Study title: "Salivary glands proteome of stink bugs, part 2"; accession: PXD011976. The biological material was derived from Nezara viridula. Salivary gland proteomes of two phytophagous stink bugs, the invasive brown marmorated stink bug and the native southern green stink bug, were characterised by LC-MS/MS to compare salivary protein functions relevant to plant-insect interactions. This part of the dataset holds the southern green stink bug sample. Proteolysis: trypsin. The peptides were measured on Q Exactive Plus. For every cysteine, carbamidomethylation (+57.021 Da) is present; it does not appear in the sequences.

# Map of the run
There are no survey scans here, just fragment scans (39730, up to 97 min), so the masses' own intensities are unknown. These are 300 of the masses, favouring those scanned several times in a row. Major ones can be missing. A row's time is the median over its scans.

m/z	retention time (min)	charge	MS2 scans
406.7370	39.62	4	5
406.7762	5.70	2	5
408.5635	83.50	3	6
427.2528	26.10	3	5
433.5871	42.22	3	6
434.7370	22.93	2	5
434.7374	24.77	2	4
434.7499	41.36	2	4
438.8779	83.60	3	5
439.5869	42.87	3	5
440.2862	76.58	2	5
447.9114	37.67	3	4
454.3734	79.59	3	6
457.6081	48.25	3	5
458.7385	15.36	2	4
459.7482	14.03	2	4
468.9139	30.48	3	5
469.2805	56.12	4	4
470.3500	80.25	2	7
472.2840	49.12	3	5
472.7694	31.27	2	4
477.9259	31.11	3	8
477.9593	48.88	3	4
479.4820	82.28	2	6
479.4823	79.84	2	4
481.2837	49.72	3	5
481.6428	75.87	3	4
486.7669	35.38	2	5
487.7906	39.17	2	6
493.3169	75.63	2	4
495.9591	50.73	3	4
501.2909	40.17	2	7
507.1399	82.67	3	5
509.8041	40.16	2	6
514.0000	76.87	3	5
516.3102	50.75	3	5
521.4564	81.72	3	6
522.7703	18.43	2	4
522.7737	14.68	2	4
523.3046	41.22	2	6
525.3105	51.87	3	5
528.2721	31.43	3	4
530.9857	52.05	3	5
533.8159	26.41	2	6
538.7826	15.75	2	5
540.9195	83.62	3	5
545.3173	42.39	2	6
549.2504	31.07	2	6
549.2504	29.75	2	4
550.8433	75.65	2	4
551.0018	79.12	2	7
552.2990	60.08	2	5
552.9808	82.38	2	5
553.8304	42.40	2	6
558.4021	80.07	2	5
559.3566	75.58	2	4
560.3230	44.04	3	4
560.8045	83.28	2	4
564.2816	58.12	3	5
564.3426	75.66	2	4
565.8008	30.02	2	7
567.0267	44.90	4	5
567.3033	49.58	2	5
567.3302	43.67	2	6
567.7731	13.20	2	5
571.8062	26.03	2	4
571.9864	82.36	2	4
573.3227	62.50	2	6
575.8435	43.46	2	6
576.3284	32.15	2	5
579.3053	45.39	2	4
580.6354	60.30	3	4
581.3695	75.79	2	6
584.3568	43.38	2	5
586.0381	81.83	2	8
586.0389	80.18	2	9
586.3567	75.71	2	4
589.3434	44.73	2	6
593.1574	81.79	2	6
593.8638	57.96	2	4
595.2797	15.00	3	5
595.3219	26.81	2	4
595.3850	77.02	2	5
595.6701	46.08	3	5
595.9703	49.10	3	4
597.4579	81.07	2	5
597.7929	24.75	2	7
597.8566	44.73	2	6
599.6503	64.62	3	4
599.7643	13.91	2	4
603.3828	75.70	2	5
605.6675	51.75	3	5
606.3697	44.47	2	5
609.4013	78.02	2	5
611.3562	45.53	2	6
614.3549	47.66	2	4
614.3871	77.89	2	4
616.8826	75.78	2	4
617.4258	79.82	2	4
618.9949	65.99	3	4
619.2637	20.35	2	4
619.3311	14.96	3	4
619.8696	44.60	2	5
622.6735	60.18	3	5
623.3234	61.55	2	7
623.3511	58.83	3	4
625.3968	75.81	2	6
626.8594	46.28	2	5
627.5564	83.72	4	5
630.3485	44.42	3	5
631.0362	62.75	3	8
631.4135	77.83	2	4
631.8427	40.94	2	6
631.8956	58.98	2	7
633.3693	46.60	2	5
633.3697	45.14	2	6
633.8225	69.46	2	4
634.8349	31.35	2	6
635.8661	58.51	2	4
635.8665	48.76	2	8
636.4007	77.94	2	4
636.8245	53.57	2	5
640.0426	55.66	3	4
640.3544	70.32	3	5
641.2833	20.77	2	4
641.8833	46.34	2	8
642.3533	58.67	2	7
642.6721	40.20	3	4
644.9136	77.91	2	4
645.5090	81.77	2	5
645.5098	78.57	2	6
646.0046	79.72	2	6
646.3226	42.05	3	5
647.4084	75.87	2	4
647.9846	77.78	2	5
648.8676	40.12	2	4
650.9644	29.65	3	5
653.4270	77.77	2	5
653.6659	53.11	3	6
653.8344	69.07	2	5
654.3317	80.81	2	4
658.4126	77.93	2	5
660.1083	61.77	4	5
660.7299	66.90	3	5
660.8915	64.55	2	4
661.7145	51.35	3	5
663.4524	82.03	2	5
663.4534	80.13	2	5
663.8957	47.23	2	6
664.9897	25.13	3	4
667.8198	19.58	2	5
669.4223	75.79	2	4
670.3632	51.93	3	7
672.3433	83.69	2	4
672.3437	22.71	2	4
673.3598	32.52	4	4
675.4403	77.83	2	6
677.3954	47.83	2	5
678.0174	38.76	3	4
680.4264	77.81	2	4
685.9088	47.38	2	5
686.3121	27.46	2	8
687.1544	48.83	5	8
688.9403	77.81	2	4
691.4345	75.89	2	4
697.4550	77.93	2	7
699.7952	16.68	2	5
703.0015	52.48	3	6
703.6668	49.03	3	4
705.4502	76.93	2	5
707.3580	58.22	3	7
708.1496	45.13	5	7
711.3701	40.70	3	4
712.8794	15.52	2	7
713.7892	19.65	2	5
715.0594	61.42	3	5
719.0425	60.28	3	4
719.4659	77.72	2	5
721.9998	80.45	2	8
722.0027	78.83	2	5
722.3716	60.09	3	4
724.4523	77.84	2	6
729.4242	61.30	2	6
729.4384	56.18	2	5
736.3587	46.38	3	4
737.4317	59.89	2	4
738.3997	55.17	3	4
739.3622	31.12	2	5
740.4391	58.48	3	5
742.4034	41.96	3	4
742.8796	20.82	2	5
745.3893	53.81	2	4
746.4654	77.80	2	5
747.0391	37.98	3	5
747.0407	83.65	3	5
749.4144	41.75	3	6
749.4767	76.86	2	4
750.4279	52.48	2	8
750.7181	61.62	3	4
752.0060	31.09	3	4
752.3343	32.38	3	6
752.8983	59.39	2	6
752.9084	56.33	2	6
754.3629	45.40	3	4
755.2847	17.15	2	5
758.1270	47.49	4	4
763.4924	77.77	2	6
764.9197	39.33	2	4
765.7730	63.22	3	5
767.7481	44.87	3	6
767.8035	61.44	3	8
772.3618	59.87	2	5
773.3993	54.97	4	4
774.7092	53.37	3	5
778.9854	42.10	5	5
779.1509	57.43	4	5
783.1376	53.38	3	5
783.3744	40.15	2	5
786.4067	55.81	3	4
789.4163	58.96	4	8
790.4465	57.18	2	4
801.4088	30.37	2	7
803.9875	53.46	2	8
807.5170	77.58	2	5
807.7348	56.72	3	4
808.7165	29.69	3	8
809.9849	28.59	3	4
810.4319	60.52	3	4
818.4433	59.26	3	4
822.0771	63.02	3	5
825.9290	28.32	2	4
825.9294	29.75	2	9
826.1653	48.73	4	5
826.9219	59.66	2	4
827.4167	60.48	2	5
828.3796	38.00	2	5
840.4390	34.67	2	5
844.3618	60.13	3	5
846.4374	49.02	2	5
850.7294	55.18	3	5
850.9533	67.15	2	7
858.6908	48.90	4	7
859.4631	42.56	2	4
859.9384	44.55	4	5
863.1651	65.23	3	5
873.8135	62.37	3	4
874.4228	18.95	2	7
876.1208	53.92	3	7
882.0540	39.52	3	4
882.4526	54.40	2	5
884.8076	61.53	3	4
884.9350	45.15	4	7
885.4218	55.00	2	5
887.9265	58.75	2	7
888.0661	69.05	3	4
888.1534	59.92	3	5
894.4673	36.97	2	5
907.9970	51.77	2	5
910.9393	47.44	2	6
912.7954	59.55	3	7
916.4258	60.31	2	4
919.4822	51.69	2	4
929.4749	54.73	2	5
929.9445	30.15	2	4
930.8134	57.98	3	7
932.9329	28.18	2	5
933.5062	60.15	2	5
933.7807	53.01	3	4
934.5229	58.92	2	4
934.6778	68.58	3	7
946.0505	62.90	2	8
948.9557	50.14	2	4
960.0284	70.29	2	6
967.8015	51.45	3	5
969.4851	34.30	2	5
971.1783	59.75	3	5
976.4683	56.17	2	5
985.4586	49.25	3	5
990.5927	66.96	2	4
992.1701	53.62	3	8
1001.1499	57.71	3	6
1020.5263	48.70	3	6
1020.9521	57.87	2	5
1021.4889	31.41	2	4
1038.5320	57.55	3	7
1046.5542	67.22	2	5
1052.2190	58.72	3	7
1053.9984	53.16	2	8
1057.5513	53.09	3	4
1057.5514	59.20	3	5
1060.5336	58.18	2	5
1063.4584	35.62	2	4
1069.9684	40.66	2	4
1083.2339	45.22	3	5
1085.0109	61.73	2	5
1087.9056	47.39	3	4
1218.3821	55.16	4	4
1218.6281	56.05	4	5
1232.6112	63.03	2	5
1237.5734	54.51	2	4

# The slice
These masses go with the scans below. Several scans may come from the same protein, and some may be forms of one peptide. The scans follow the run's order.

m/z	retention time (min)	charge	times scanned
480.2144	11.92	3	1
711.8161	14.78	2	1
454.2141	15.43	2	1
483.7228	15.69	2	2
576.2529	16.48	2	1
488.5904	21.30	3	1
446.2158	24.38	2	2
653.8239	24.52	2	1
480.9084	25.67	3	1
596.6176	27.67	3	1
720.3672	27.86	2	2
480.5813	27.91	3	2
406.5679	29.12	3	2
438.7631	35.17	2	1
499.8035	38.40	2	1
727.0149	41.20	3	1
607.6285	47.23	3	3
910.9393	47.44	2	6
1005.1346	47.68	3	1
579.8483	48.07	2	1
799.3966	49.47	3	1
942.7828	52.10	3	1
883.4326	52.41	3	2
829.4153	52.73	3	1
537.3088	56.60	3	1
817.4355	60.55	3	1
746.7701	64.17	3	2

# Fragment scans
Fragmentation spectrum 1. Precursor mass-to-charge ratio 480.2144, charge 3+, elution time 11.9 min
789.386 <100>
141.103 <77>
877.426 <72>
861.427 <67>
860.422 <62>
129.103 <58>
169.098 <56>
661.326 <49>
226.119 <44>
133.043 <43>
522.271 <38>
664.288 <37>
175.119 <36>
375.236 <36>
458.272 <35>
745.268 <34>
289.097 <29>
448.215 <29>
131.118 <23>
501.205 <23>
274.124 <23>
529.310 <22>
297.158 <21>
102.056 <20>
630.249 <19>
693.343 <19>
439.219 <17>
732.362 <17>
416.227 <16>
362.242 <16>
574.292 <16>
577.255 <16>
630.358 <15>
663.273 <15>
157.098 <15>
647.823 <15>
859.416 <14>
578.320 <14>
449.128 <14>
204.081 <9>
Interpretation: DRDNEDTAM(ox)TVR [confident, 99%]
Protein: 1-Cys peroxiredoxin (NEZAVI_LOCUS12869, A0A9P0HN53)
Peak annotations: {"y4": 522.271, "y1": 175.119, "y3": 375.236, "y4-CH4SO": 458.272, "b6": 745.268, "b4": 501.205, "y5-CH4SO": 529.310, "y5++": 297.158, "E immonium": 102.056, "b5": 630.249, "y6-CH4SO": 630.358}
Looks chimeric with: NPPHTQVSESGER (3+), giving y4 448.215, y5 577.255, y6 664.288, b8 861.427

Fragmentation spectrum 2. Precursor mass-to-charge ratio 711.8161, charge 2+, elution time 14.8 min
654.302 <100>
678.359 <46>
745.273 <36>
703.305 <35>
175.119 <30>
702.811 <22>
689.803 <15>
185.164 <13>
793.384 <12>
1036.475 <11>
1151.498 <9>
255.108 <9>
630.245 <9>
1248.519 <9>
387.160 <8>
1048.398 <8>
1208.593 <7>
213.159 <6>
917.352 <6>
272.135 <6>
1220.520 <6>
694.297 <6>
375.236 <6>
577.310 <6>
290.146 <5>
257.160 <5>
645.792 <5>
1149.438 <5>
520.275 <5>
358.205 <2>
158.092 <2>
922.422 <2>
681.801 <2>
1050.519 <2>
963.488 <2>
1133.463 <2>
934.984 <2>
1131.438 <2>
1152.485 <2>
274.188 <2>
Compared with scan 1, this peptide measures about 16.00 Da lighter. Recurring here: scan 1's b5, b6, y1 and y3.
Interpretation: DRDNEDTAMTVR [confident, 99%]
Protein: 1-Cys peroxiredoxin (NEZAVI_LOCUS12869, A0A9P0HN53)
Peak annotations: {"y11++": 654.302, "y6": 678.359, "b6": 745.273, "parent-NH3++": 703.305, "y1": 175.119, "parent-H2O++": 702.811, "y7": 793.384, "y9": 1036.475, "y10": 1151.498, "b2-NH3": 255.108, "b5": 630.245, "b11": 1248.519, "b3": 387.160, "b9": 1048.398, "b8": 917.352, "b2": 272.135, "a11": 1220.520, "y3": 375.236, "y5": 577.310, "y2-NH3": 257.160, "y11-NH3++": 645.792, "b10": 1149.438, "y3-NH3": 358.205, "y1-NH3": 158.092, "y8": 922.422, "b10-H2O": 1131.438, "y2": 274.188}

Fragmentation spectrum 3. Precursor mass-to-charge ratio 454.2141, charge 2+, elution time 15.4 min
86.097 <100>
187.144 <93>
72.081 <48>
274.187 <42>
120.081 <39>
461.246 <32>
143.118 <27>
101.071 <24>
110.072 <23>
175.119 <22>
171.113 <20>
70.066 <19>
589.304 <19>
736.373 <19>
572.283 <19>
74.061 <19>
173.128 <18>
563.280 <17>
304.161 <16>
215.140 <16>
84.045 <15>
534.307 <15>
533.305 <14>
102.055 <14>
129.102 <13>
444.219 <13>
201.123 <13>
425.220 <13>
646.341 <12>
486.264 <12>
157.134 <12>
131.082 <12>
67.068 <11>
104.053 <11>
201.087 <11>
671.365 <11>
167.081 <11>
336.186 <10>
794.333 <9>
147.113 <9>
Interpretation: LDM(ox)LDER [probable, 95%]
Protein: 1-Cys peroxiredoxin (NEZAVI_LOCUS12869, A0A9P0HN53)
Peak annotations: {"L/I immonium": 86.097, "y1": 175.119, "y2": 304.161, "E-H2O immonium": 84.045, "E immonium": 102.055, "a2": 201.123, "M immonium": 104.053, "y6": 794.333}

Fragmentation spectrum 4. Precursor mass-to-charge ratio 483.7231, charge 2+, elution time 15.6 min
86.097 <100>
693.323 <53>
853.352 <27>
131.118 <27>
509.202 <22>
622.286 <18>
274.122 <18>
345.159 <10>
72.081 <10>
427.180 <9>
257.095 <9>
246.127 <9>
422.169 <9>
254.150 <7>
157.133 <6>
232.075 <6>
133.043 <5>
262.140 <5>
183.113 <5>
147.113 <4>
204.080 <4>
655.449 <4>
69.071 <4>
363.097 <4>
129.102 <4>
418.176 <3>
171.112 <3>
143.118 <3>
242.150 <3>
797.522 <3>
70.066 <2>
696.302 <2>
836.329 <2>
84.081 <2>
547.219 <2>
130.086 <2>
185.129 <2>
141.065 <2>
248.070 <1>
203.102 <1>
Interpretation: ICALSCDK [confident, 99%]
Protein: 1-Cys peroxiredoxin (NEZAVI_LOCUS12869, A0A9P0HN53)
Peak annotations: {"L/I immonium": 86.097, "y6": 693.323, "y7": 853.352, "y4": 509.202, "y5": 622.286, "b2": 274.122, "b3": 345.159, "y7++": 427.180, "a2": 246.127, "y3": 422.169, "internal AL-CO": 157.133, "internal CA": 232.075, "C(cam) immonium": 133.043, "y2": 262.140, "y1": 147.113, "internal CA-CO": 204.080, "internal SCD": 363.097, "y1-H2O": 129.102, "y7-H2O++": 418.176, "y7-NH3": 836.329, "K-NH3 immonium": 84.081, "y1-NH3": 130.086, "internal AL": 185.129, "internal SC": 248.070}

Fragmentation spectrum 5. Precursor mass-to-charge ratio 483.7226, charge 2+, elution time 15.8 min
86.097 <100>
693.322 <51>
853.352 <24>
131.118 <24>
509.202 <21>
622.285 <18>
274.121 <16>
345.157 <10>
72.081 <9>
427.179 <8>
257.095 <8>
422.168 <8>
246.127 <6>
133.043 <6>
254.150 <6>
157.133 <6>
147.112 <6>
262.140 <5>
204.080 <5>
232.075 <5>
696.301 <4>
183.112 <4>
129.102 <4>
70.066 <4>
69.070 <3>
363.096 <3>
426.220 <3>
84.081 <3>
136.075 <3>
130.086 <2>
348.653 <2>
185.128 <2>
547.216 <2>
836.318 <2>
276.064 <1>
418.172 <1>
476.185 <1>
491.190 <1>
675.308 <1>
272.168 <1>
The same precursor as scan 4 and at about the same time. The peaks in common include that scan's y1, y2, y3, y4, y5, y6, y7 and y7++.
Interpretation: ICALSCDK [confident, 99%]
Protein: 1-Cys peroxiredoxin (NEZAVI_LOCUS12869, A0A9P0HN53)
Peak annotations: {"L/I immonium": 86.097, "y6": 693.322, "y7": 853.352, "y4": 509.202, "y5": 622.285, "b2": 274.121, "b3": 345.157, "y7++": 427.179, "y3": 422.168, "a2": 246.127, "C(cam) immonium": 133.043, "internal AL-CO": 157.133, "y1": 147.112, "y2": 262.140, "internal CA-CO": 204.080, "internal CA": 232.075, "y1-H2O": 129.102, "internal SCD": 363.096, "K-NH3 immonium": 84.081, "y1-NH3": 130.086, "internal AL": 185.128, "y7-NH3": 836.318, "internal CD": 276.064, "y7-H2O++": 418.172, "y4-H2O": 491.190, "y6-H2O": 675.308}

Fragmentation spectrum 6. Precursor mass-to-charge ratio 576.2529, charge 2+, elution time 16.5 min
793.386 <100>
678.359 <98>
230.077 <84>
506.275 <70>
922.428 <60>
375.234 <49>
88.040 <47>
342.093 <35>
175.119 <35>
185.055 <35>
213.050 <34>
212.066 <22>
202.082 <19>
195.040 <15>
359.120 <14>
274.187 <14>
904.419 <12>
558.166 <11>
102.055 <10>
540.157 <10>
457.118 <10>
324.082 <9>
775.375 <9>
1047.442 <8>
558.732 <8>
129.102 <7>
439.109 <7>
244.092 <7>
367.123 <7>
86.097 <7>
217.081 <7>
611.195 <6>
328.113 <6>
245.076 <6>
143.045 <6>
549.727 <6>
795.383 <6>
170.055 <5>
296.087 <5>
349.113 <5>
Against scan 2, this peptide measures about 271.13 Da lighter. Shared peaks include that scan's y1, y2, y3, y6, y7 and y8. Shifted by that mass: scan 2's b5 to 359.120 (b3 here).
Interpretation: DNEDTAMTVR [confident, 99%]
Protein: 1-Cys peroxiredoxin (NEZAVI_LOCUS12869, A0A9P0HN53)
Peak annotations: {"y7": 793.386, "y6": 678.359, "b2": 230.077, "y4": 506.275, "y8": 922.428, "y3": 375.234, "a1": 88.040, "b3-NH3": 342.093, "y1": 175.119, "b2-NH3": 213.050, "b2-H2O": 212.066, "a2": 202.082, "b3": 359.120, "y2": 274.187, "y8-H2O": 904.419, "b5-NH3": 558.166, "E immonium": 102.055, "b4-NH3": 457.118, "y7-H2O": 775.375, "internal NE": 244.092, "internal DT": 217.081, "internal ED": 245.076}

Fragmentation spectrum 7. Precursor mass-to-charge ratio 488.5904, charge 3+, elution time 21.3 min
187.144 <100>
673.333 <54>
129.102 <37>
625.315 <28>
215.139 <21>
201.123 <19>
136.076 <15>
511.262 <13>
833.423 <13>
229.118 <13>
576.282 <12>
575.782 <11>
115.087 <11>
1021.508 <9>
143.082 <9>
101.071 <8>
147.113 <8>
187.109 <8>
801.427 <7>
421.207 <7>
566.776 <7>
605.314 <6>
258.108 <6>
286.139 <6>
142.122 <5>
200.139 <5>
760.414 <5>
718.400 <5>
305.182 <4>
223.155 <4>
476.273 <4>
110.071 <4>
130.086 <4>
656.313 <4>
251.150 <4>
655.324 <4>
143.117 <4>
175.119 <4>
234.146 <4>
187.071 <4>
Interpretation: TIVEGYKPPMNSK [confident, 99%]
Protein: Uncharacterized protein (NEZAVI_LOCUS929, A0A9P0GXB0)
Peak annotations: {"a2": 187.144, "y6": 673.333, "y1-H2O": 129.102, "y11++": 625.315, "b2": 215.139, "internal VE-CO": 201.123, "Y immonium": 136.076, "y9++": 511.262, "internal VE": 229.118, "y5": 576.282, "y10++": 575.782, "y9": 1021.508, "y1": 147.113, "y7": 801.427, "y10-H2O++": 566.776, "internal VEG": 286.139, "y1-NH3": 130.086, "y6-NH3": 656.313, "y6-H2O": 655.324, "y2": 234.146, "internal EG": 187.071}

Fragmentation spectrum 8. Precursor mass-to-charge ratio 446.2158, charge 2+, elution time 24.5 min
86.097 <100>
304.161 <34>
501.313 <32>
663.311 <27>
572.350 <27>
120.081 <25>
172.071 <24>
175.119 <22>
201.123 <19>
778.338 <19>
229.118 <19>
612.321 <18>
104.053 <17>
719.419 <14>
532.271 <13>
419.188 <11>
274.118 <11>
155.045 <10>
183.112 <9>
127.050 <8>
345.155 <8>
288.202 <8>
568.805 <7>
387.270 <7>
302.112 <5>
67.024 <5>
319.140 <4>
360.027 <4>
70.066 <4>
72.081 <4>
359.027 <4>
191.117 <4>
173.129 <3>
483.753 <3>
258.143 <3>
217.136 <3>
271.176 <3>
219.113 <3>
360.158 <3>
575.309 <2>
Relative to scan 3, this peptide measures about 16.00 Da lighter. The peaks in common include that scan's y1 and y2. Shifted by that mass: that scan's y6 to 778.338.
Interpretation: LDMLDER [confident, 99%]
Protein: 1-Cys peroxiredoxin (NEZAVI_LOCUS12869, A0A9P0HN53)
Peak annotations: {"L/I immonium": 86.097, "y2": 304.161, "y5": 663.311, "y1": 175.119, "a2": 201.123, "y6": 778.338, "b2": 229.118, "M immonium": 104.053, "y4": 532.271, "y3": 419.188, "b3": 360.158}
Looks chimeric with: GNFANVIR (2+), giving b2 172.071, y2 288.202, b3 319.140, y3 387.270, y4 501.313, y5 572.350, y6 719.419

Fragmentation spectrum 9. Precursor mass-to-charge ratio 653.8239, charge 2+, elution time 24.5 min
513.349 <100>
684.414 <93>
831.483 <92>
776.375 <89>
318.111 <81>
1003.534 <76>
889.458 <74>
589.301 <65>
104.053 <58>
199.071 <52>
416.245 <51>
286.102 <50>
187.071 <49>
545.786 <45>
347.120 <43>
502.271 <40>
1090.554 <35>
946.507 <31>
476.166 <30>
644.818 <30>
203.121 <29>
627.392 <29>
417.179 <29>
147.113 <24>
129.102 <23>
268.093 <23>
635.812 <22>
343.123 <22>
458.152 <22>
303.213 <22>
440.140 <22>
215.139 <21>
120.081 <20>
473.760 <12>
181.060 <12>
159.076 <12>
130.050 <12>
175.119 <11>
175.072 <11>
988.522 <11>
Interpretation: (ac)-SSSGDFGNPLRK [confident, 99%]
Protein: Rab6 (NEZAVI_LOCUS9620, A0A9P0MLJ2)
Peak annotations: {"y4": 513.349, "y6": 684.414, "y7": 831.483, "y9": 1003.534, "y11++": 589.301, "b2-H2O": 199.071, "y7++": 416.245, "b3-H2O": 286.102, "y10++": 545.786, "internal SSGD": 347.120, "y9++": 502.271, "y10": 1090.554, "y8": 946.507, "b5": 476.166, "parent-H2O++": 644.818, "y5": 627.392, "y1": 147.113, "y1-H2O": 129.102, "b4-H2O": 343.123, "b5-H2O": 458.152, "y2": 303.213, "F immonium": 120.081, "y8++": 473.760, "b1": 130.050, "internal SS": 175.072}

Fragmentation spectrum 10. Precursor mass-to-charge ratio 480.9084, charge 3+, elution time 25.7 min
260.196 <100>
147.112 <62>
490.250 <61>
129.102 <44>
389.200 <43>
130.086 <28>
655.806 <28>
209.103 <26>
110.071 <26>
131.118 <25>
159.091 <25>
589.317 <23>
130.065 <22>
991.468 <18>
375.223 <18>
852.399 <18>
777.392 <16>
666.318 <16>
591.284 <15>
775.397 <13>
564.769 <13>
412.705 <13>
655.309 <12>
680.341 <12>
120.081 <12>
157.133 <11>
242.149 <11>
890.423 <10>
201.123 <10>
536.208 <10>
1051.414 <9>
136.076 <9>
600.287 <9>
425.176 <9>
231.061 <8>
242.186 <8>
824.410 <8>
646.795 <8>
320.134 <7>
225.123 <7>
Interpretation: LQAHTDWVN(deam)DIK [confident, 99%]
Protein: 1-Cys peroxiredoxin (NEZAVI_LOCUS12869, A0A9P0HN53)
Peak annotations: {"y2": 260.196, "y1": 147.112, "y4": 490.250, "y1-H2O": 129.102, "y1-NH3": 130.086, "y11-NH3++": 655.806, "internal AH": 209.103, "H immonium": 110.071, "W immonium": 159.091, "y5": 589.317, "y8": 991.468, "y3": 375.223, "b7": 852.399, "b6": 666.318, "y10-H2O++": 591.284, "y6": 775.397, "y9++": 564.769, "y11-H2O++": 655.309, "b2": 242.149, "y7": 890.423, "y10++": 600.287, "internal AHTD": 425.176, "internal N(deam)D": 231.061, "y2-H2O": 242.186, "b2-NH3": 225.123}

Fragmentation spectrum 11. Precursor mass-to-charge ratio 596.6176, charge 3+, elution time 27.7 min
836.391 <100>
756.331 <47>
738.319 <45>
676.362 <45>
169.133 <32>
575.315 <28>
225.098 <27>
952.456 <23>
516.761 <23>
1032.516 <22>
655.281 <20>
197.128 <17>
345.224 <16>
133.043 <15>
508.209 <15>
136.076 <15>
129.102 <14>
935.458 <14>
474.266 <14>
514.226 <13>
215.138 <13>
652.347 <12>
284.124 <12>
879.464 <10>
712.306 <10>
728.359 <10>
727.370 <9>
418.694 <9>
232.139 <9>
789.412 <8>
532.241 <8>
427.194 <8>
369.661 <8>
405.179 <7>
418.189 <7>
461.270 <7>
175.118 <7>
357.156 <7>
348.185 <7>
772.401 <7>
Interpretation: SHPADFTPVCTTELGR [confident, 99%]
Protein: 1-Cys peroxiredoxin (NEZAVI_LOCUS12869, A0A9P0HN53)
Peak annotations: {"y7": 836.391, "b7": 756.331, "b7-H2O": 738.319, "y6": 676.362, "internal PV-CO": 169.133, "y5": 575.315, "b2": 225.098, "b9": 952.456, "y9++": 516.761, "y9": 1032.516, "b6": 655.281, "internal PV": 197.128, "y3": 345.224, "C(cam) immonium": 133.043, "b5": 508.209, "y8": 935.458, "y4": 474.266, "internal PAD": 284.124, "y7++": 418.694, "y2": 232.139, "internal PADFT": 532.241, "b8++": 427.194, "b7-H2O++": 369.661, "b8-H2O++": 418.189, "y1": 175.118, "internal PVC": 357.156}

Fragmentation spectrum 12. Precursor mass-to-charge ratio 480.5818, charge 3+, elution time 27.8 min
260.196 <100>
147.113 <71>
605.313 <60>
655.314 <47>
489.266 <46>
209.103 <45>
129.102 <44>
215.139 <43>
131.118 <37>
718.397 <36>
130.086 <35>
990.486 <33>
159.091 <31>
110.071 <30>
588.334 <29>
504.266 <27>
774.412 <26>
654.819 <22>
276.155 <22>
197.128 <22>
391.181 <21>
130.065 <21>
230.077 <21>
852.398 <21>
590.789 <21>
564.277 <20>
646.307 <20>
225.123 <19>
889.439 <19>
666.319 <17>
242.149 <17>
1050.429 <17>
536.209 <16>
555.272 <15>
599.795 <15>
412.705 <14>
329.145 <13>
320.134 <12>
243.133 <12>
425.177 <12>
Against scan 10, this peptide measures about 0.98 Da lighter. Recurring here: that scan's b2, b6, b7, y1 and y2. Moved by the same mass: scan 10's y4 to 489.266, y5 to 588.334, y6 to 774.412, y7 to 889.439, y8 to 990.486.
Interpretation: LQAHTDWVNDIK [confident, 99%]
Protein: 1-Cys peroxiredoxin (NEZAVI_LOCUS12869, A0A9P0HN53)
Peak annotations: {"y2": 260.196, "y1": 147.113, "y11-NH3++": 655.314, "y4": 489.266, "internal AH": 209.103, "y1-H2O": 129.102, "y1-NH3": 130.086, "y8": 990.486, "W immonium": 159.091, "H immonium": 110.071, "y5": 588.334, "y6": 774.412, "y11-H2O++": 654.819, "internal ND": 230.077, "b7": 852.398, "y10-H2O++": 590.789, "y9++": 564.277, "b2-NH3": 225.123, "y7": 889.439, "b6": 666.319, "b2": 242.149, "y9-H2O++": 555.272, "y10++": 599.795, "internal VND": 329.145, "internal AHTD": 425.177}

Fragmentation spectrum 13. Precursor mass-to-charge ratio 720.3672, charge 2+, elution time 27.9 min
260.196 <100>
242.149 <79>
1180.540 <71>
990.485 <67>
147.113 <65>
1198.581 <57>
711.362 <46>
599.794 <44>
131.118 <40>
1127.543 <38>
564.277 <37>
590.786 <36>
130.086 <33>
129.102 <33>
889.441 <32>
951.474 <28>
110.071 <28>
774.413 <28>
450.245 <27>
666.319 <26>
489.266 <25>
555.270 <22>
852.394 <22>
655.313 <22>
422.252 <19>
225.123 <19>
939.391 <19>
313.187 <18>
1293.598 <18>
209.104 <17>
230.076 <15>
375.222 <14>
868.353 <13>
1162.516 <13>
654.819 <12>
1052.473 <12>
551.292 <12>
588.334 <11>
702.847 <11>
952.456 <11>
Same neutral mass as scan 12, at another charge and at about the same time. The peaks in common include that scan's y2, y4, y5, y6, y7, y8, y9++ and y10++.
Interpretation: LQAHTDWVNDIK [confident, 99%]
Protein: 1-Cys peroxiredoxin (NEZAVI_LOCUS12869, A0A9P0HN53)
Peak annotations: {"y2": 260.196, "b2": 242.149, "b10": 1180.540, "y8": 990.485, "y1": 147.113, "y10": 1198.581, "parent-H2O++": 711.362, "y10++": 599.794, "y9": 1127.543, "y9++": 564.277, "y10-H2O++": 590.786, "y1-NH3": 130.086, "y1-H2O": 129.102, "y7": 889.441, "b8": 951.474, "H immonium": 110.071, "y6": 774.413, "b4": 450.245, "b6": 666.319, "y4": 489.266, "y9-H2O++": 555.270, "b7": 852.394, "y11-NH3++": 655.313, "a4": 422.252, "b2-NH3": 225.123, "b3": 313.187, "internal AH": 209.104, "internal ND": 230.076, "y3": 375.222, "b10-H2O": 1162.516, "y11-H2O++": 654.819, "b5": 551.292, "y5": 588.334}

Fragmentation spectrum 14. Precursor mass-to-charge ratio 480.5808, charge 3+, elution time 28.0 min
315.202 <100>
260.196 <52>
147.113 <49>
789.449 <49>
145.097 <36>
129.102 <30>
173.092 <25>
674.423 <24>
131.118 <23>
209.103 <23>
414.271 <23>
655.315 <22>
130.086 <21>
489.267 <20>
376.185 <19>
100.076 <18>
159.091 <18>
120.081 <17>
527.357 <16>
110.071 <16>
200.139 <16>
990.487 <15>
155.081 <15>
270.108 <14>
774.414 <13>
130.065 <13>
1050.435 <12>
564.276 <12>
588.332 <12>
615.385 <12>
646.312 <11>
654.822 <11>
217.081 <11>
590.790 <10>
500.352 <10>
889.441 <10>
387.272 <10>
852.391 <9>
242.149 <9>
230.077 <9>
The same neutral mass as scan 13, in a different charge state and at about the same time. Shared peaks include that scan's y1, y2, y4, y5, y6, y7, y8 and y9++.
Interpretation: LQAHTDWVNDIK [confident, 99%]
Protein: 1-Cys peroxiredoxin (NEZAVI_LOCUS12869, A0A9P0HN53)
Peak annotations: {"y2": 260.196, "y1": 147.113, "y1-H2O": 129.102, "y11-NH3++": 655.315, "y1-NH3": 130.086, "y4": 489.267, "W immonium": 159.091, "H immonium": 110.071, "y8": 990.487, "y6": 774.414, "y9++": 564.276, "y5": 588.332, "y11-H2O++": 654.822, "y10-H2O++": 590.790, "y7": 889.441, "b7": 852.391, "b2": 242.149}

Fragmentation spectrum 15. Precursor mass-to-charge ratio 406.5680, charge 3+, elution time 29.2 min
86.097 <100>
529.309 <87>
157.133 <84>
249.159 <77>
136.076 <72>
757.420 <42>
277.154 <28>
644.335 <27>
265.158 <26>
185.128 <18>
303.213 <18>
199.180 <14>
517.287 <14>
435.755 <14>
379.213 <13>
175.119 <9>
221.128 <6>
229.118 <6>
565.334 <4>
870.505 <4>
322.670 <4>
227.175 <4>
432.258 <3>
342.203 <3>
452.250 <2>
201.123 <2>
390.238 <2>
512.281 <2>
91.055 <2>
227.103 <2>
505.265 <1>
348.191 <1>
Interpretation: ALYIIDPEKR [confident, 99%]
Protein: 1-Cys peroxiredoxin (NEZAVI_LOCUS12869, A0A9P0HN53)
Peak annotations: {"L/I immonium": 86.097, "y4": 529.309, "a2": 157.133, "internal LY-CO": 249.159, "Y immonium": 136.076, "y6": 757.420, "internal LY": 277.154, "y5": 644.335, "y4++": 265.158, "b2": 185.128, "y2": 303.213, "internal II-CO": 199.180, "y8++": 517.287, "y7++": 435.755, "y6++": 379.213, "y1": 175.119, "internal ID": 229.118, "y7": 870.505, "y5++": 322.670, "internal II": 227.175, "y3": 432.258, "internal IID": 342.203, "internal ID-CO": 201.123, "internal LYI": 390.238, "y4-NH3": 512.281, "internal PE": 227.103, "internal YIID": 505.265, "b3": 348.191}

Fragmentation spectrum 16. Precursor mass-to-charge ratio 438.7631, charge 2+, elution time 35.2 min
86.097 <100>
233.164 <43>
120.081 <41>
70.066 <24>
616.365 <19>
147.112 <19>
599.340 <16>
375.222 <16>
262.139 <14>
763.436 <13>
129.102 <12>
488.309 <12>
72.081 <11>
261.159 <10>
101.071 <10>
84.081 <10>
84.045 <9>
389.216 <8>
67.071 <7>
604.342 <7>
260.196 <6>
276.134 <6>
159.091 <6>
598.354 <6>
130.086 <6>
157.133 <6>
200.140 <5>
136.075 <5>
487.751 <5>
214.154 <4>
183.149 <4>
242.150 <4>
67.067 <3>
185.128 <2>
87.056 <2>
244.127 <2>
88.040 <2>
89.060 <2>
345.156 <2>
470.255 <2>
Interpretation: LFQILDK [confident, 99%]
Protein: Phosphatidylinositol diacylglycerol-lyase (NEZAVI_LOCUS3017, A0A9P0E5N6)
Peak annotations: {"L/I immonium": 86.097, "a2": 233.164, "F immonium": 120.081, "y5": 616.365, "y1": 147.112, "y5-NH3": 599.340, "y3": 375.222, "y2": 262.139, "y6": 763.436, "y1-H2O": 129.102, "y4": 488.309, "b2": 261.159, "Q immonium": 101.071, "K-NH3 immonium": 84.081, "Q-NH3 immonium": 84.045, "b3": 389.216, "internal FQ": 276.134, "b5-NH3": 598.354, "y1-NH3": 130.086, "internal QI-CO": 214.154, "internal QI": 242.150, "y2-H2O": 244.127, "D immonium": 88.040}

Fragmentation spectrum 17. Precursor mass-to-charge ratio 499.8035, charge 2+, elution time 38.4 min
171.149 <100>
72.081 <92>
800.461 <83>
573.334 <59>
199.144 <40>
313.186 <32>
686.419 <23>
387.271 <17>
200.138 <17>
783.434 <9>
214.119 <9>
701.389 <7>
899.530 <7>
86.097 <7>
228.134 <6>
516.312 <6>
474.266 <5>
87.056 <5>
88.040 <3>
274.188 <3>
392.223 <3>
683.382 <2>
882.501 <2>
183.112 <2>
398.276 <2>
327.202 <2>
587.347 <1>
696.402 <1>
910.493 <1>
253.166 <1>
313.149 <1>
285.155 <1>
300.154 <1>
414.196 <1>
Interpretation: not identified

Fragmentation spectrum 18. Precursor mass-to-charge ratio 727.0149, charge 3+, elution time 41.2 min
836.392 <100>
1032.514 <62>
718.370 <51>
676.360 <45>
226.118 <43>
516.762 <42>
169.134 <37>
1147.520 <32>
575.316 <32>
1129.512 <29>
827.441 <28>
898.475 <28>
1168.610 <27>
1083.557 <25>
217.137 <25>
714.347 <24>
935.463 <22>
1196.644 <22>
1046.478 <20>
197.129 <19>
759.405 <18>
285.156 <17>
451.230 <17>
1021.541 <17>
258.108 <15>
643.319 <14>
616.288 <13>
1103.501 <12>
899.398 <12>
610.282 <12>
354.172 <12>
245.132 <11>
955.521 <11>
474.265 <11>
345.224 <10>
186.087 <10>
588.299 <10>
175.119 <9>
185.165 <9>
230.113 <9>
Compared with scan 11, the neutral mass is about 391.19 Da heavier. Recurring here: that scan's y3, y4, y5, y6, y7, y8, y9 and y9++. Moved by the same mass: scan 11's b2 to 616.288 (b5 here), b5 to 899.398 (b8 here), b6 to 1046.478 (b9 here), b7 to 1147.520 (b10 here).
Interpretation: MLFSHPADFTPVCTTELGR [confident, 99%]
Protein: 1-Cys peroxiredoxin (NEZAVI_LOCUS12869, A0A9P0HN53)
Peak annotations: {"y7": 836.392, "y9": 1032.514, "y6": 676.360, "y9++": 516.762, "internal PV-CO": 169.134, "b10": 1147.520, "y5": 575.316, "b10-H2O": 1129.512, "a2": 217.137, "y8": 935.463, "b9": 1046.478, "internal PV": 197.129, "b5": 616.288, "b8": 899.398, "b2": 245.132, "y4": 474.265, "y3": 345.224, "a5": 588.299, "y1": 175.119}
Looks chimeric with: QELGQALATFGYR (2+), giving b2 258.108, y5 643.319, y7 827.441, y8 898.475, y10 1083.557, y11 1196.644

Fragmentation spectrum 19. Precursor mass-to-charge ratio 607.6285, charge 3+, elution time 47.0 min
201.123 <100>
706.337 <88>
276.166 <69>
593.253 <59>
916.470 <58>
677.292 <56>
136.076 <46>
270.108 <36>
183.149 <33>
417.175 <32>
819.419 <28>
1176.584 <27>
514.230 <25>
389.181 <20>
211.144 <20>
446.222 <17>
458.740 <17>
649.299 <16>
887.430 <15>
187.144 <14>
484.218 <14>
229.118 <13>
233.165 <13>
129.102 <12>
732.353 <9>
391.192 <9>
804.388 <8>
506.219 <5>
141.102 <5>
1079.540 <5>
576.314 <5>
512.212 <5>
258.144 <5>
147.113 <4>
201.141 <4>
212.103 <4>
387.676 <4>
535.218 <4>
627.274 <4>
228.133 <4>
Interpretation: DIPGDFPYPIISDDTR [confident, 99%]
Protein: 1-Cys peroxiredoxin (NEZAVI_LOCUS12869, A0A9P0HN53)
Peak annotations: {"a2": 201.123, "y6": 706.337, "y2": 276.166, "y5": 593.253, "y8": 916.470, "internal PGDFPY": 677.292, "Y immonium": 136.076, "internal PGD": 270.108, "internal IP-CO": 183.149, "internal PGDF": 417.175, "y7": 819.419, "y10": 1176.584, "internal PGDFP": 514.230, "internal IP": 211.144, "y8++": 458.740, "b2": 229.118, "y3": 391.192, "y4": 506.219, "y9": 1079.540, "b6-H2O": 627.274}

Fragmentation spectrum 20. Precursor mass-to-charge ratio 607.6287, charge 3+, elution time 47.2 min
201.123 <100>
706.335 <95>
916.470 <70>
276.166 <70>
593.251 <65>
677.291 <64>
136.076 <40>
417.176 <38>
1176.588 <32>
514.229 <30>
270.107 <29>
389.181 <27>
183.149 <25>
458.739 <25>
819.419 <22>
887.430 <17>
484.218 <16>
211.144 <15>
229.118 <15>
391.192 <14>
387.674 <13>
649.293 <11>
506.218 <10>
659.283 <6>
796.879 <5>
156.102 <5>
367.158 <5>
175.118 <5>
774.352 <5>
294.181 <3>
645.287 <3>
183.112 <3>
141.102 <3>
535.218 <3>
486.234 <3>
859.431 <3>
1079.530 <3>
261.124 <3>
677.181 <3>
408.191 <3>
Same precursor as scan 19 and at about the same time. Recurring here: scan 19's y4, y5, y6, y7, y8, y8++, y9 and y10.
Interpretation: DIPGDFPYPIISDDTR [confident, 99%]
Protein: 1-Cys peroxiredoxin (NEZAVI_LOCUS12869, A0A9P0HN53)
Peak annotations: {"a2": 201.123, "y6": 706.335, "y8": 916.470, "y2": 276.166, "y5": 593.251, "internal PGDFPY": 677.291, "Y immonium": 136.076, "internal PGDF": 417.176, "y10": 1176.588, "internal PGDFP": 514.229, "internal PGD": 270.107, "internal IP-CO": 183.149, "y8++": 458.739, "y7": 819.419, "internal IP": 211.144, "b2": 229.118, "y3": 391.192, "y4": 506.218, "y14++": 796.879, "y1": 175.118, "b6": 645.287, "y9": 1079.530, "internal PY": 261.124, "internal FPY": 408.191}

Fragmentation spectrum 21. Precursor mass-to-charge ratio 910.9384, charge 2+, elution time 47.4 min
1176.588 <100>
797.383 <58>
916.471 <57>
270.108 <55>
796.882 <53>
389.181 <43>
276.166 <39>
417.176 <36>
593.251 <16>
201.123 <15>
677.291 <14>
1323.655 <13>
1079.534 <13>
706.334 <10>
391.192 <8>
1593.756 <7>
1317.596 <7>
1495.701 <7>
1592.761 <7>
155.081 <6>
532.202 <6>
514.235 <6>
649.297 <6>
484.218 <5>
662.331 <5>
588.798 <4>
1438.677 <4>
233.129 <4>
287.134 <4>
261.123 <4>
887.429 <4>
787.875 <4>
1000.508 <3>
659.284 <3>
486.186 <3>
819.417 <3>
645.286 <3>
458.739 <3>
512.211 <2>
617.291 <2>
The same neutral mass as scan 19, in a different charge state and at about the same time. Shared peaks include that scan's y3, y5, y6, y7, y8, y8++, y9 and y10.
Interpretation: DIPGDFPYPIISDDTR [confident, 99%]
Protein: 1-Cys peroxiredoxin (NEZAVI_LOCUS12869, A0A9P0HN53)
Peak annotations: {"y10": 1176.588, "y14++ M+1": 797.383, "y8": 916.471, "internal PGD": 270.108, "y14++": 796.882, "y2": 276.166, "internal PGDF": 417.176, "y5": 593.251, "a2": 201.123, "internal PGDFPY": 677.291, "y11": 1323.655, "y9": 1079.534, "y6": 706.334, "y3": 391.192, "y14 M+1": 1593.756, "y13": 1495.701, "y14": 1592.761, "internal PG": 155.081, "y11++": 662.331, "y10++": 588.798, "y12": 1438.677, "internal PY-CO": 233.129, "internal PY": 261.123, "y14-H2O++": 787.875, "y7": 819.417, "b6": 645.286, "y8++": 458.739, "a6": 617.291}

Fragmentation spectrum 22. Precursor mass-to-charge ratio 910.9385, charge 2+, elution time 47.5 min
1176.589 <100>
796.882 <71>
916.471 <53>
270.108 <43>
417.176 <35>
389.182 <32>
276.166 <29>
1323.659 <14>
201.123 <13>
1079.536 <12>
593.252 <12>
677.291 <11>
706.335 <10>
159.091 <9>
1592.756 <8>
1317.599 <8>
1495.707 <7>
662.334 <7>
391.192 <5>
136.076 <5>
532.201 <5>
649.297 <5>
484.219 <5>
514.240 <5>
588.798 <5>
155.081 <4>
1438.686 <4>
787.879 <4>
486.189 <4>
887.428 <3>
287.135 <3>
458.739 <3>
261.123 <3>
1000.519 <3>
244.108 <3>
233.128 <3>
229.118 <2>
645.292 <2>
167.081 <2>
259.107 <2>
Same precursor as scan 21 and at about the same time. Recurring here: that scan's y10, y10++, y11, y11++, y12, y13, y14 and y14++.
Interpretation: DIPGDFPYPIISDDTR [confident, 99%]
Protein: 1-Cys peroxiredoxin (NEZAVI_LOCUS12869, A0A9P0HN53)
Peak annotations: {"y10": 1176.589, "y14++": 796.882, "y8": 916.471, "internal PGD": 270.108, "internal PGDF": 417.176, "y2": 276.166, "y11": 1323.659, "a2": 201.123, "y9": 1079.536, "y5": 593.252, "internal PGDFPY": 677.291, "y6": 706.335, "y14": 1592.756, "y13": 1495.707, "y11++": 662.334, "y3": 391.192, "Y immonium": 136.076, "y10++": 588.798, "internal PG": 155.081, "y12": 1438.686, "y14-H2O++": 787.879, "y8++": 458.739, "internal PY": 261.123, "internal PY-CO": 233.128, "b2": 229.118, "b6": 645.292}

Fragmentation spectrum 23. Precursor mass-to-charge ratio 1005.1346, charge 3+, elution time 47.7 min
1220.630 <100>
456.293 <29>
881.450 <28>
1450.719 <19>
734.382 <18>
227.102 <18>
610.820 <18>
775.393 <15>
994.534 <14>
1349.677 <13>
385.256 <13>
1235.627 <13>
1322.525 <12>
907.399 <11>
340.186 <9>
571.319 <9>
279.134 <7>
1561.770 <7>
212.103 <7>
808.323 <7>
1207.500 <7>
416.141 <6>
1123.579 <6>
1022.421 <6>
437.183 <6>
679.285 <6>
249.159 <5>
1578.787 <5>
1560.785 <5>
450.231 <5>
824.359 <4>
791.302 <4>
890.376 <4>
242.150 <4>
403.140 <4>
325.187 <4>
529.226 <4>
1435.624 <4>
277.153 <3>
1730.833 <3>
Interpretation: YLCNQEVDNADLQTEPEIFYDAPLR [confident, 99%]
Protein: Uncharacterized protein (NEZAVI_LOCUS929, A0A9P0GXB0)
Peak annotations: {"y10": 1220.630, "y4": 456.293, "y7": 881.450, "y12": 1450.719, "y6": 734.382, "internal EP": 227.102, "y10++": 610.820, "y8": 994.534, "y11": 1349.677, "y3": 385.256, "b11": 1322.525, "b7": 907.399, "internal PEI": 340.186, "y5": 571.319, "y13-NH3": 1561.770, "b6": 808.323, "b10": 1207.500, "internal DNAD": 416.141, "y9": 1123.579, "b8": 1022.421, "b3": 437.183, "b5": 679.285, "a2": 249.159, "y13": 1578.787, "y13-H2O": 1560.785, "b6-NH3": 791.302, "b7-NH3": 890.376, "internal LQ": 242.150, "internal CNQ": 403.140, "b12": 1435.624, "b2": 277.153}

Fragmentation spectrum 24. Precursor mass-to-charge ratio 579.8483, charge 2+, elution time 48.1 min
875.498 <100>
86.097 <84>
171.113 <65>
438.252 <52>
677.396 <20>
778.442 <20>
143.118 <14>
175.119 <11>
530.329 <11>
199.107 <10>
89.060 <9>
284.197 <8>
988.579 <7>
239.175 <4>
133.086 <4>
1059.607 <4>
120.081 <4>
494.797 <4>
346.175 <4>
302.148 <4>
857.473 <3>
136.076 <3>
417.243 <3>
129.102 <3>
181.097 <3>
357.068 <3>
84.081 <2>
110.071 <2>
Interpretation: VALPTFILER [confident, 99%]
Protein: Oxysterol-binding protein (NEZAVI_LOCUS7817, A0A9P0MPM8)
Peak annotations: {"y7": 875.498, "L/I immonium": 86.097, "b2": 171.113, "y7++": 438.252, "y5": 677.396, "y6": 778.442, "a2": 143.118, "y1": 175.119, "y4": 530.329, "internal PT": 199.107, "b3": 284.197, "y8": 988.579, "y9": 1059.607, "F immonium": 120.081, "y8++": 494.797, "internal PTF": 346.175, "y3": 417.243, "internal PT-H2O": 181.097}

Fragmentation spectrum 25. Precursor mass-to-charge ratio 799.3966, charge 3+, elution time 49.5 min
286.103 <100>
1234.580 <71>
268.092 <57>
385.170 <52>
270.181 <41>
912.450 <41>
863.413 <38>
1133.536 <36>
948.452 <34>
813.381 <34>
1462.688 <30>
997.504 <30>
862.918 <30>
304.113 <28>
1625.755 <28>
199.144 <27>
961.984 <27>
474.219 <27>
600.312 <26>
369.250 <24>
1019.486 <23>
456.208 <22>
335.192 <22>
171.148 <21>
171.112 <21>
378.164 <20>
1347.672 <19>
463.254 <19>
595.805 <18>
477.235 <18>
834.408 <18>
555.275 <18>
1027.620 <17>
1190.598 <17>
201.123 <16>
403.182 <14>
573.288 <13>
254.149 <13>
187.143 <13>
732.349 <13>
Interpretation: DSTVAVVVYDITNANSFHQTSK [confident, 99%]
Protein: Rab6 (NEZAVI_LOCUS9620, A0A9P0MLJ2)
Peak annotations: {"b3-H2O": 286.103, "y11": 1234.580, "b4-H2O": 385.170, "internal VAV": 270.181, "y16++": 912.450, "y15++ M+1": 863.413, "y10": 1133.536, "y8": 948.452, "y14++": 813.381, "y13": 1462.688, "y18++": 997.504, "y15++": 862.918, "b3": 304.113, "y14": 1625.755, "internal VV": 199.144, "y17++": 961.984, "b5": 474.219, "y5": 600.312, "internal VAVV": 369.250, "y9": 1019.486, "b5-H2O": 456.208, "y3": 335.192, "internal VV-CO": 171.148, "internal VA": 171.112, "internal VYD": 378.164, "y12": 1347.672, "y4": 463.254, "internal VVYD": 477.235, "y7": 834.408, "b6-H2O": 555.275, "internal TV": 201.123, "b4": 403.182, "b6": 573.288}

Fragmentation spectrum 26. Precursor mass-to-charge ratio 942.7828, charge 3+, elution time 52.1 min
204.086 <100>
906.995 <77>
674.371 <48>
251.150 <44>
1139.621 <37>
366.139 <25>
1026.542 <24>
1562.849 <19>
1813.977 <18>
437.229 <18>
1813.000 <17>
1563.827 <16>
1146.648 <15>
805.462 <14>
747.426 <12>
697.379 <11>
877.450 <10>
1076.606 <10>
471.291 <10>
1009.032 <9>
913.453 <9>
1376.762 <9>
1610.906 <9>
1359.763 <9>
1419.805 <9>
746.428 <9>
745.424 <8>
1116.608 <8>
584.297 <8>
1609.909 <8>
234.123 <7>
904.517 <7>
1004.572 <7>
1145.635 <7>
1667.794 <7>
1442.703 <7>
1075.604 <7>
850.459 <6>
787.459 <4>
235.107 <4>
Interpretation: IHWFLTDIIPIN(HexNAc2Hex5)K [probable, 90%]
Protein: Uncharacterized protein (NEZAVI_LOCUS929, A0A9P0GXB0)
Peak annotations: {"oxonium HexNAc": 204.086, "Y1++": 906.995, "b2": 251.150, "b9": 1139.621, "oxonium HexHexNAc": 366.139, "b8": 1026.542, "b3": 437.229, "Y1": 1813.000, "Y0++": 805.462, "b5": 697.379, "y4": 471.291, "b7": 913.453, "Y0 M+1": 1610.906, "y11": 1359.763, "b4": 584.297, "Y0": 1609.909}

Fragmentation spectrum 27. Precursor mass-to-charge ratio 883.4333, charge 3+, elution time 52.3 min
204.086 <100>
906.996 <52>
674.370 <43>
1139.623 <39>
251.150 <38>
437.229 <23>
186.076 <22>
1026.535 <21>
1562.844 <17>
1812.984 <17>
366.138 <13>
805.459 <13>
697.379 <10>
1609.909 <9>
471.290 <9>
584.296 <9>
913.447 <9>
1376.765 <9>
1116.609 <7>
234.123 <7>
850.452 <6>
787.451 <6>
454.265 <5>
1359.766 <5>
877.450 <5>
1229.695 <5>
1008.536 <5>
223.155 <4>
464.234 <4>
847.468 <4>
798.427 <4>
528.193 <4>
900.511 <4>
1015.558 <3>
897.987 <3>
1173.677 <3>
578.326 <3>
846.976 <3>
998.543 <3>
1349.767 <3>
Interpretation: IHWFLTDIIPINK with an N-glycan of about 1038 Da, composition not settled [probable, 90%]
Protein: Uncharacterized protein (NEZAVI_LOCUS929, A0A9P0GXB0)
Peak annotations: {"oxonium HexNAc": 204.086, "Y1++": 906.996, "b9": 1139.623, "b2": 251.150, "b3": 437.229, "oxonium HexNAc-H2O": 186.076, "b8": 1026.535, "Y1": 1812.984, "oxonium HexHexNAc": 366.138, "Y0++": 805.459, "b5": 697.379, "Y0": 1609.909, "y4": 471.290, "b4": 584.296, "b7": 913.447, "y4-NH3": 454.265, "y11": 1359.766, "b8-H2O": 1008.536, "a2": 223.155, "b6": 798.427, "oxonium Hex2HexNAc": 528.193, "y10": 1173.677, "a8": 998.543, "b11": 1349.767}

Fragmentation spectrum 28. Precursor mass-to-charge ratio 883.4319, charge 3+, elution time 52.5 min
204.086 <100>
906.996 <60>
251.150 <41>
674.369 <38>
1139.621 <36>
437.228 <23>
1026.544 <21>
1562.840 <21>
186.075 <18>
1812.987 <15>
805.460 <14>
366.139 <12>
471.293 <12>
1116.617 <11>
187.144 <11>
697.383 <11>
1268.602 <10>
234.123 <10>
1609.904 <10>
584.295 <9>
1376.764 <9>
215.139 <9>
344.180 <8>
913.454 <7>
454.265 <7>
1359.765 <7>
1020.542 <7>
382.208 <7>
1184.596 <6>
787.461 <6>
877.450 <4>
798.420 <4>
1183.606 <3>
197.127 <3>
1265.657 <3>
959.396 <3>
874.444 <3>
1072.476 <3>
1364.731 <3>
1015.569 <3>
Interpretation: IHWFLTDIIPINK plus an N-glycan near 1038 Da; its composition is open [probable, 90%]
Protein: Uncharacterized protein (NEZAVI_LOCUS929, A0A9P0GXB0)
Peak annotations: {"oxonium HexNAc": 204.086, "Y1++": 906.996, "b2": 251.150, "b9": 1139.621, "b3": 437.228, "b8": 1026.544, "oxonium HexNAc-H2O": 186.075, "Y1": 1812.987, "Y0++": 805.460, "oxonium HexHexNAc": 366.139, "y4": 471.293, "internal LT-CO": 187.144, "b5": 697.383, "Y0": 1609.904, "b4": 584.295, "internal LT": 215.139, "b7": 913.454, "y4-NH3": 454.265, "y11": 1359.765, "b6": 798.420, "internal LT-H2O": 197.127}

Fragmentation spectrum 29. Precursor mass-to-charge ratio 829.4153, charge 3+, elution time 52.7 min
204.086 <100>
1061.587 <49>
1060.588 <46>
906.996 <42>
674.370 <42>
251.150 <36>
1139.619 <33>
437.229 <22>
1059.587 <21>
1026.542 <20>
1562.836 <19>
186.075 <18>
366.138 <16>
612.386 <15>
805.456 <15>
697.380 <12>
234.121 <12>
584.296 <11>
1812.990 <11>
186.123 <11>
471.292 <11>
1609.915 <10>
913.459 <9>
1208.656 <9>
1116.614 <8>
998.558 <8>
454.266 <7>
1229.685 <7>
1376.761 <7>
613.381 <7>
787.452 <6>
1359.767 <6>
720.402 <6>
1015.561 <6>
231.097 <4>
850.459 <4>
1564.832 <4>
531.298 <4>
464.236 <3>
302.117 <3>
Interpretation: IHWFLTDIIPINK carrying about 876 Da of N-glycan of unsettled composition [probable, 90%]
Protein: Uncharacterized protein (NEZAVI_LOCUS929, A0A9P0GXB0)
Peak annotations: {"oxonium HexNAc": 204.086, "Y1++": 906.996, "b2": 251.150, "b9": 1139.619, "b3": 437.229, "b8": 1026.542, "oxonium HexNAc-H2O": 186.075, "oxonium HexHexNAc": 366.138, "Y0++": 805.456, "b5": 697.380, "b4": 584.296, "Y1": 1812.990, "y4": 471.292, "Y0": 1609.915, "b7": 913.459, "y4-NH3": 454.266, "y11": 1359.767}

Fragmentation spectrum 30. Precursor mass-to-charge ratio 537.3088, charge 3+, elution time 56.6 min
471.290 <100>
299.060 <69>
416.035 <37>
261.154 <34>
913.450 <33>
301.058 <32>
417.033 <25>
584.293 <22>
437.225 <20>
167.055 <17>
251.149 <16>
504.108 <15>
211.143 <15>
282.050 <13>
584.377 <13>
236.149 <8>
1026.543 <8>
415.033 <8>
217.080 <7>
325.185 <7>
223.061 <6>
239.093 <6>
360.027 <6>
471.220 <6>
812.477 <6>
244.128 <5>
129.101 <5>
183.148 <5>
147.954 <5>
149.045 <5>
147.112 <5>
Interpretation: IHWFLTDIIPINK [confident, 99%]
Protein: Uncharacterized protein (NEZAVI_LOCUS929, A0A9P0GXB0)
Peak annotations: {"y4": 471.290, "y2": 261.154, "b7": 913.450, "b4": 584.293, "b3": 437.225, "b2": 251.149, "internal IP": 211.143, "y5": 584.377, "y4++": 236.149, "b8": 1026.543, "internal TD": 217.080, "internal PIN": 325.185, "y7": 812.477, "y2-NH3": 244.128, "y1-H2O": 129.101, "internal IP-CO": 183.148, "y1": 147.112}

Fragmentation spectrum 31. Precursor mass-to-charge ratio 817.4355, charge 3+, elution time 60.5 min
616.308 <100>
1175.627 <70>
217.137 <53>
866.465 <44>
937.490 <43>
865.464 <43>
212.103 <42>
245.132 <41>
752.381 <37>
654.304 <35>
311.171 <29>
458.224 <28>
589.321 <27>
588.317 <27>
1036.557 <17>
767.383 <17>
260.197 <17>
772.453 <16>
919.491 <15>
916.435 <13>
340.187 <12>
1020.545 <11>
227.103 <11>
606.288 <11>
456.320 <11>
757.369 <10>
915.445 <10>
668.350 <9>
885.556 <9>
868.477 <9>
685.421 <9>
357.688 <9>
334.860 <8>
Interpretation: MILPEISQLSYPNVLYVDDIK [probable, 90%]
Protein: Phosphatidylinositol diacylglycerol-lyase (NEZAVI_LOCUS3017, A0A9P0E5N6)
Peak annotations: {"y10": 1175.627, "a2": 217.137, "y7 M+1": 866.465, "y7": 865.464, "b2": 245.132, "y6": 752.381, "internal PNV": 311.171, "internal EISQ": 458.224, "y5": 589.321, "y10++": 588.317, "y2": 260.197, "internal LPE": 340.187}

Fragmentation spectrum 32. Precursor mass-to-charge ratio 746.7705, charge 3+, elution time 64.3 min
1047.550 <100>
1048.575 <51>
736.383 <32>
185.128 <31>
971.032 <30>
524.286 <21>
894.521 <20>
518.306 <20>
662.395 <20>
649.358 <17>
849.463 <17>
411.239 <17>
Interpretation: LALPPGTLLTITPTISMPFVR [probable, 90%]
Protein: Neuropeptide (NEZAVI_LOCUS3428, A0A9P0EF47)
Peak annotations: {"y9": 1047.550, "y6": 736.383, "b2": 185.128, "y18++": 971.032, "y9++": 524.286, "y4": 518.306, "y5": 649.358, "y7": 849.463}

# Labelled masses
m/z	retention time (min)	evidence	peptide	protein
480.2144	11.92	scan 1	DRDNEDTAM(ox)TVR	1-Cys peroxiredoxin (A0A9P0HN53)
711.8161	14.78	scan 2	DRDNEDTAMTVR	1-Cys peroxiredoxin (A0A9P0HN53)
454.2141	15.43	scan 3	LDM(ox)LDER	1-Cys peroxiredoxin (A0A9P0HN53)
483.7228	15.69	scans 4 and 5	ICALSCDK	1-Cys peroxiredoxin (A0A9P0HN53)
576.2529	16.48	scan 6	DNEDTAMTVR	1-Cys peroxiredoxin (A0A9P0HN53)
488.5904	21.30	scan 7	TIVEGYKPPMNSK	Uncharacterized protein (A0A9P0GXB0)
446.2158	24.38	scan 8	LDMLDER	1-Cys peroxiredoxin (A0A9P0HN53)
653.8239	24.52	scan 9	(ac)-SSSGDFGNPLRK	Rab6 (A0A9P0MLJ2)
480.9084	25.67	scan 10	LQAHTDWVN(deam)DIK	1-Cys peroxiredoxin (A0A9P0HN53)
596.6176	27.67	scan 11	SHPADFTPVCTTELGR	1-Cys peroxiredoxin (A0A9P0HN53)
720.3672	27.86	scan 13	LQAHTDWVNDIK	1-Cys peroxiredoxin (A0A9P0HN53)
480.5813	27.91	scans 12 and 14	LQAHTDWVNDIK	1-Cys peroxiredoxin (A0A9P0HN53)
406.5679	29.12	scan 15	ALYIIDPEKR	1-Cys peroxiredoxin (A0A9P0HN53)
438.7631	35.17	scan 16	LFQILDK	Phosphatidylinositol diacylglycerol-lyase (A0A9P0E5N6)
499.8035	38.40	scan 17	unknown	-
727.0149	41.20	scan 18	MLFSHPADFTPVCTTELGR	1-Cys peroxiredoxin (A0A9P0HN53)
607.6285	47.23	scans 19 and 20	DIPGDFPYPIISDDTR	1-Cys peroxiredoxin (A0A9P0HN53)
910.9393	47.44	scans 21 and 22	DIPGDFPYPIISDDTR	1-Cys peroxiredoxin (A0A9P0HN53)
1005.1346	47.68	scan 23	YLCNQEVDNADLQTEPEIFYDAPLR	Uncharacterized protein (A0A9P0GXB0)
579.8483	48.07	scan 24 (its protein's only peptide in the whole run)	VALPTFILER	Oxysterol-binding protein (A0A9P0MPM8) (rests on one peptide)
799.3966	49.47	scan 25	DSTVAVVVYDITNANSFHQTSK	Rab6 (A0A9P0MLJ2)
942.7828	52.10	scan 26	IHWFLTDIIPIN(HexNAc2Hex5)K	Uncharacterized protein (A0A9P0GXB0)
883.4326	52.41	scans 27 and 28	IHWFLTDIIPINK carrying about 1038 Da of N-glycan of unsettled composition	Uncharacterized protein (A0A9P0GXB0)
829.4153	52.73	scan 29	IHWFLTDIIPINK with an N-glycan of about 876 Da, composition not settled	Uncharacterized protein (A0A9P0GXB0)
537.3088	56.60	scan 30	IHWFLTDIIPINK	Uncharacterized protein (A0A9P0GXB0)
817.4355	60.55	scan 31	MILPEISQLSYPNVLYVDDIK	Phosphatidylinositol diacylglycerol-lyase (A0A9P0E5N6)
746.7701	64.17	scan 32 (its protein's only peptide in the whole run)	LALPPGTLLTITPTISMPFVR	Neuropeptide (A0A9P0EF47) (rests on one peptide)

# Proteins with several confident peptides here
- Scans 1, 2, 3, 4, 5, 6, 8, 10, 11, 12, 13, 14, 15, 18, 19, 20, 21 and 22: 9 peptides of 1-Cys peroxiredoxin (NEZAVI_LOCUS12869, A0A9P0HN53). These scans cover residues 1-19, 34-53, 58-73 and 79-107 of its 190 residues.
- Scans 7, 23, 26, 27, 28, 29 and 30: 3 peptides of Uncharacterized protein (NEZAVI_LOCUS929, A0A9P0GXB0). These scans cover residues 41-65, 86-98 and 105-117 of its 271 residues.
- Scans 9 and 25: 2 peptides of Rab6 (NEZAVI_LOCUS9620, A0A9P0MLJ2). These scans cover residues 2-13 and 85-106 of its 210 residues.
- Scans 16 and 31: 2 peptides of Phosphatidylinositol diacylglycerol-lyase (NEZAVI_LOCUS3017, A0A9P0E5N6). These scans cover residues 173-179 and 306-326 of its 343 residues.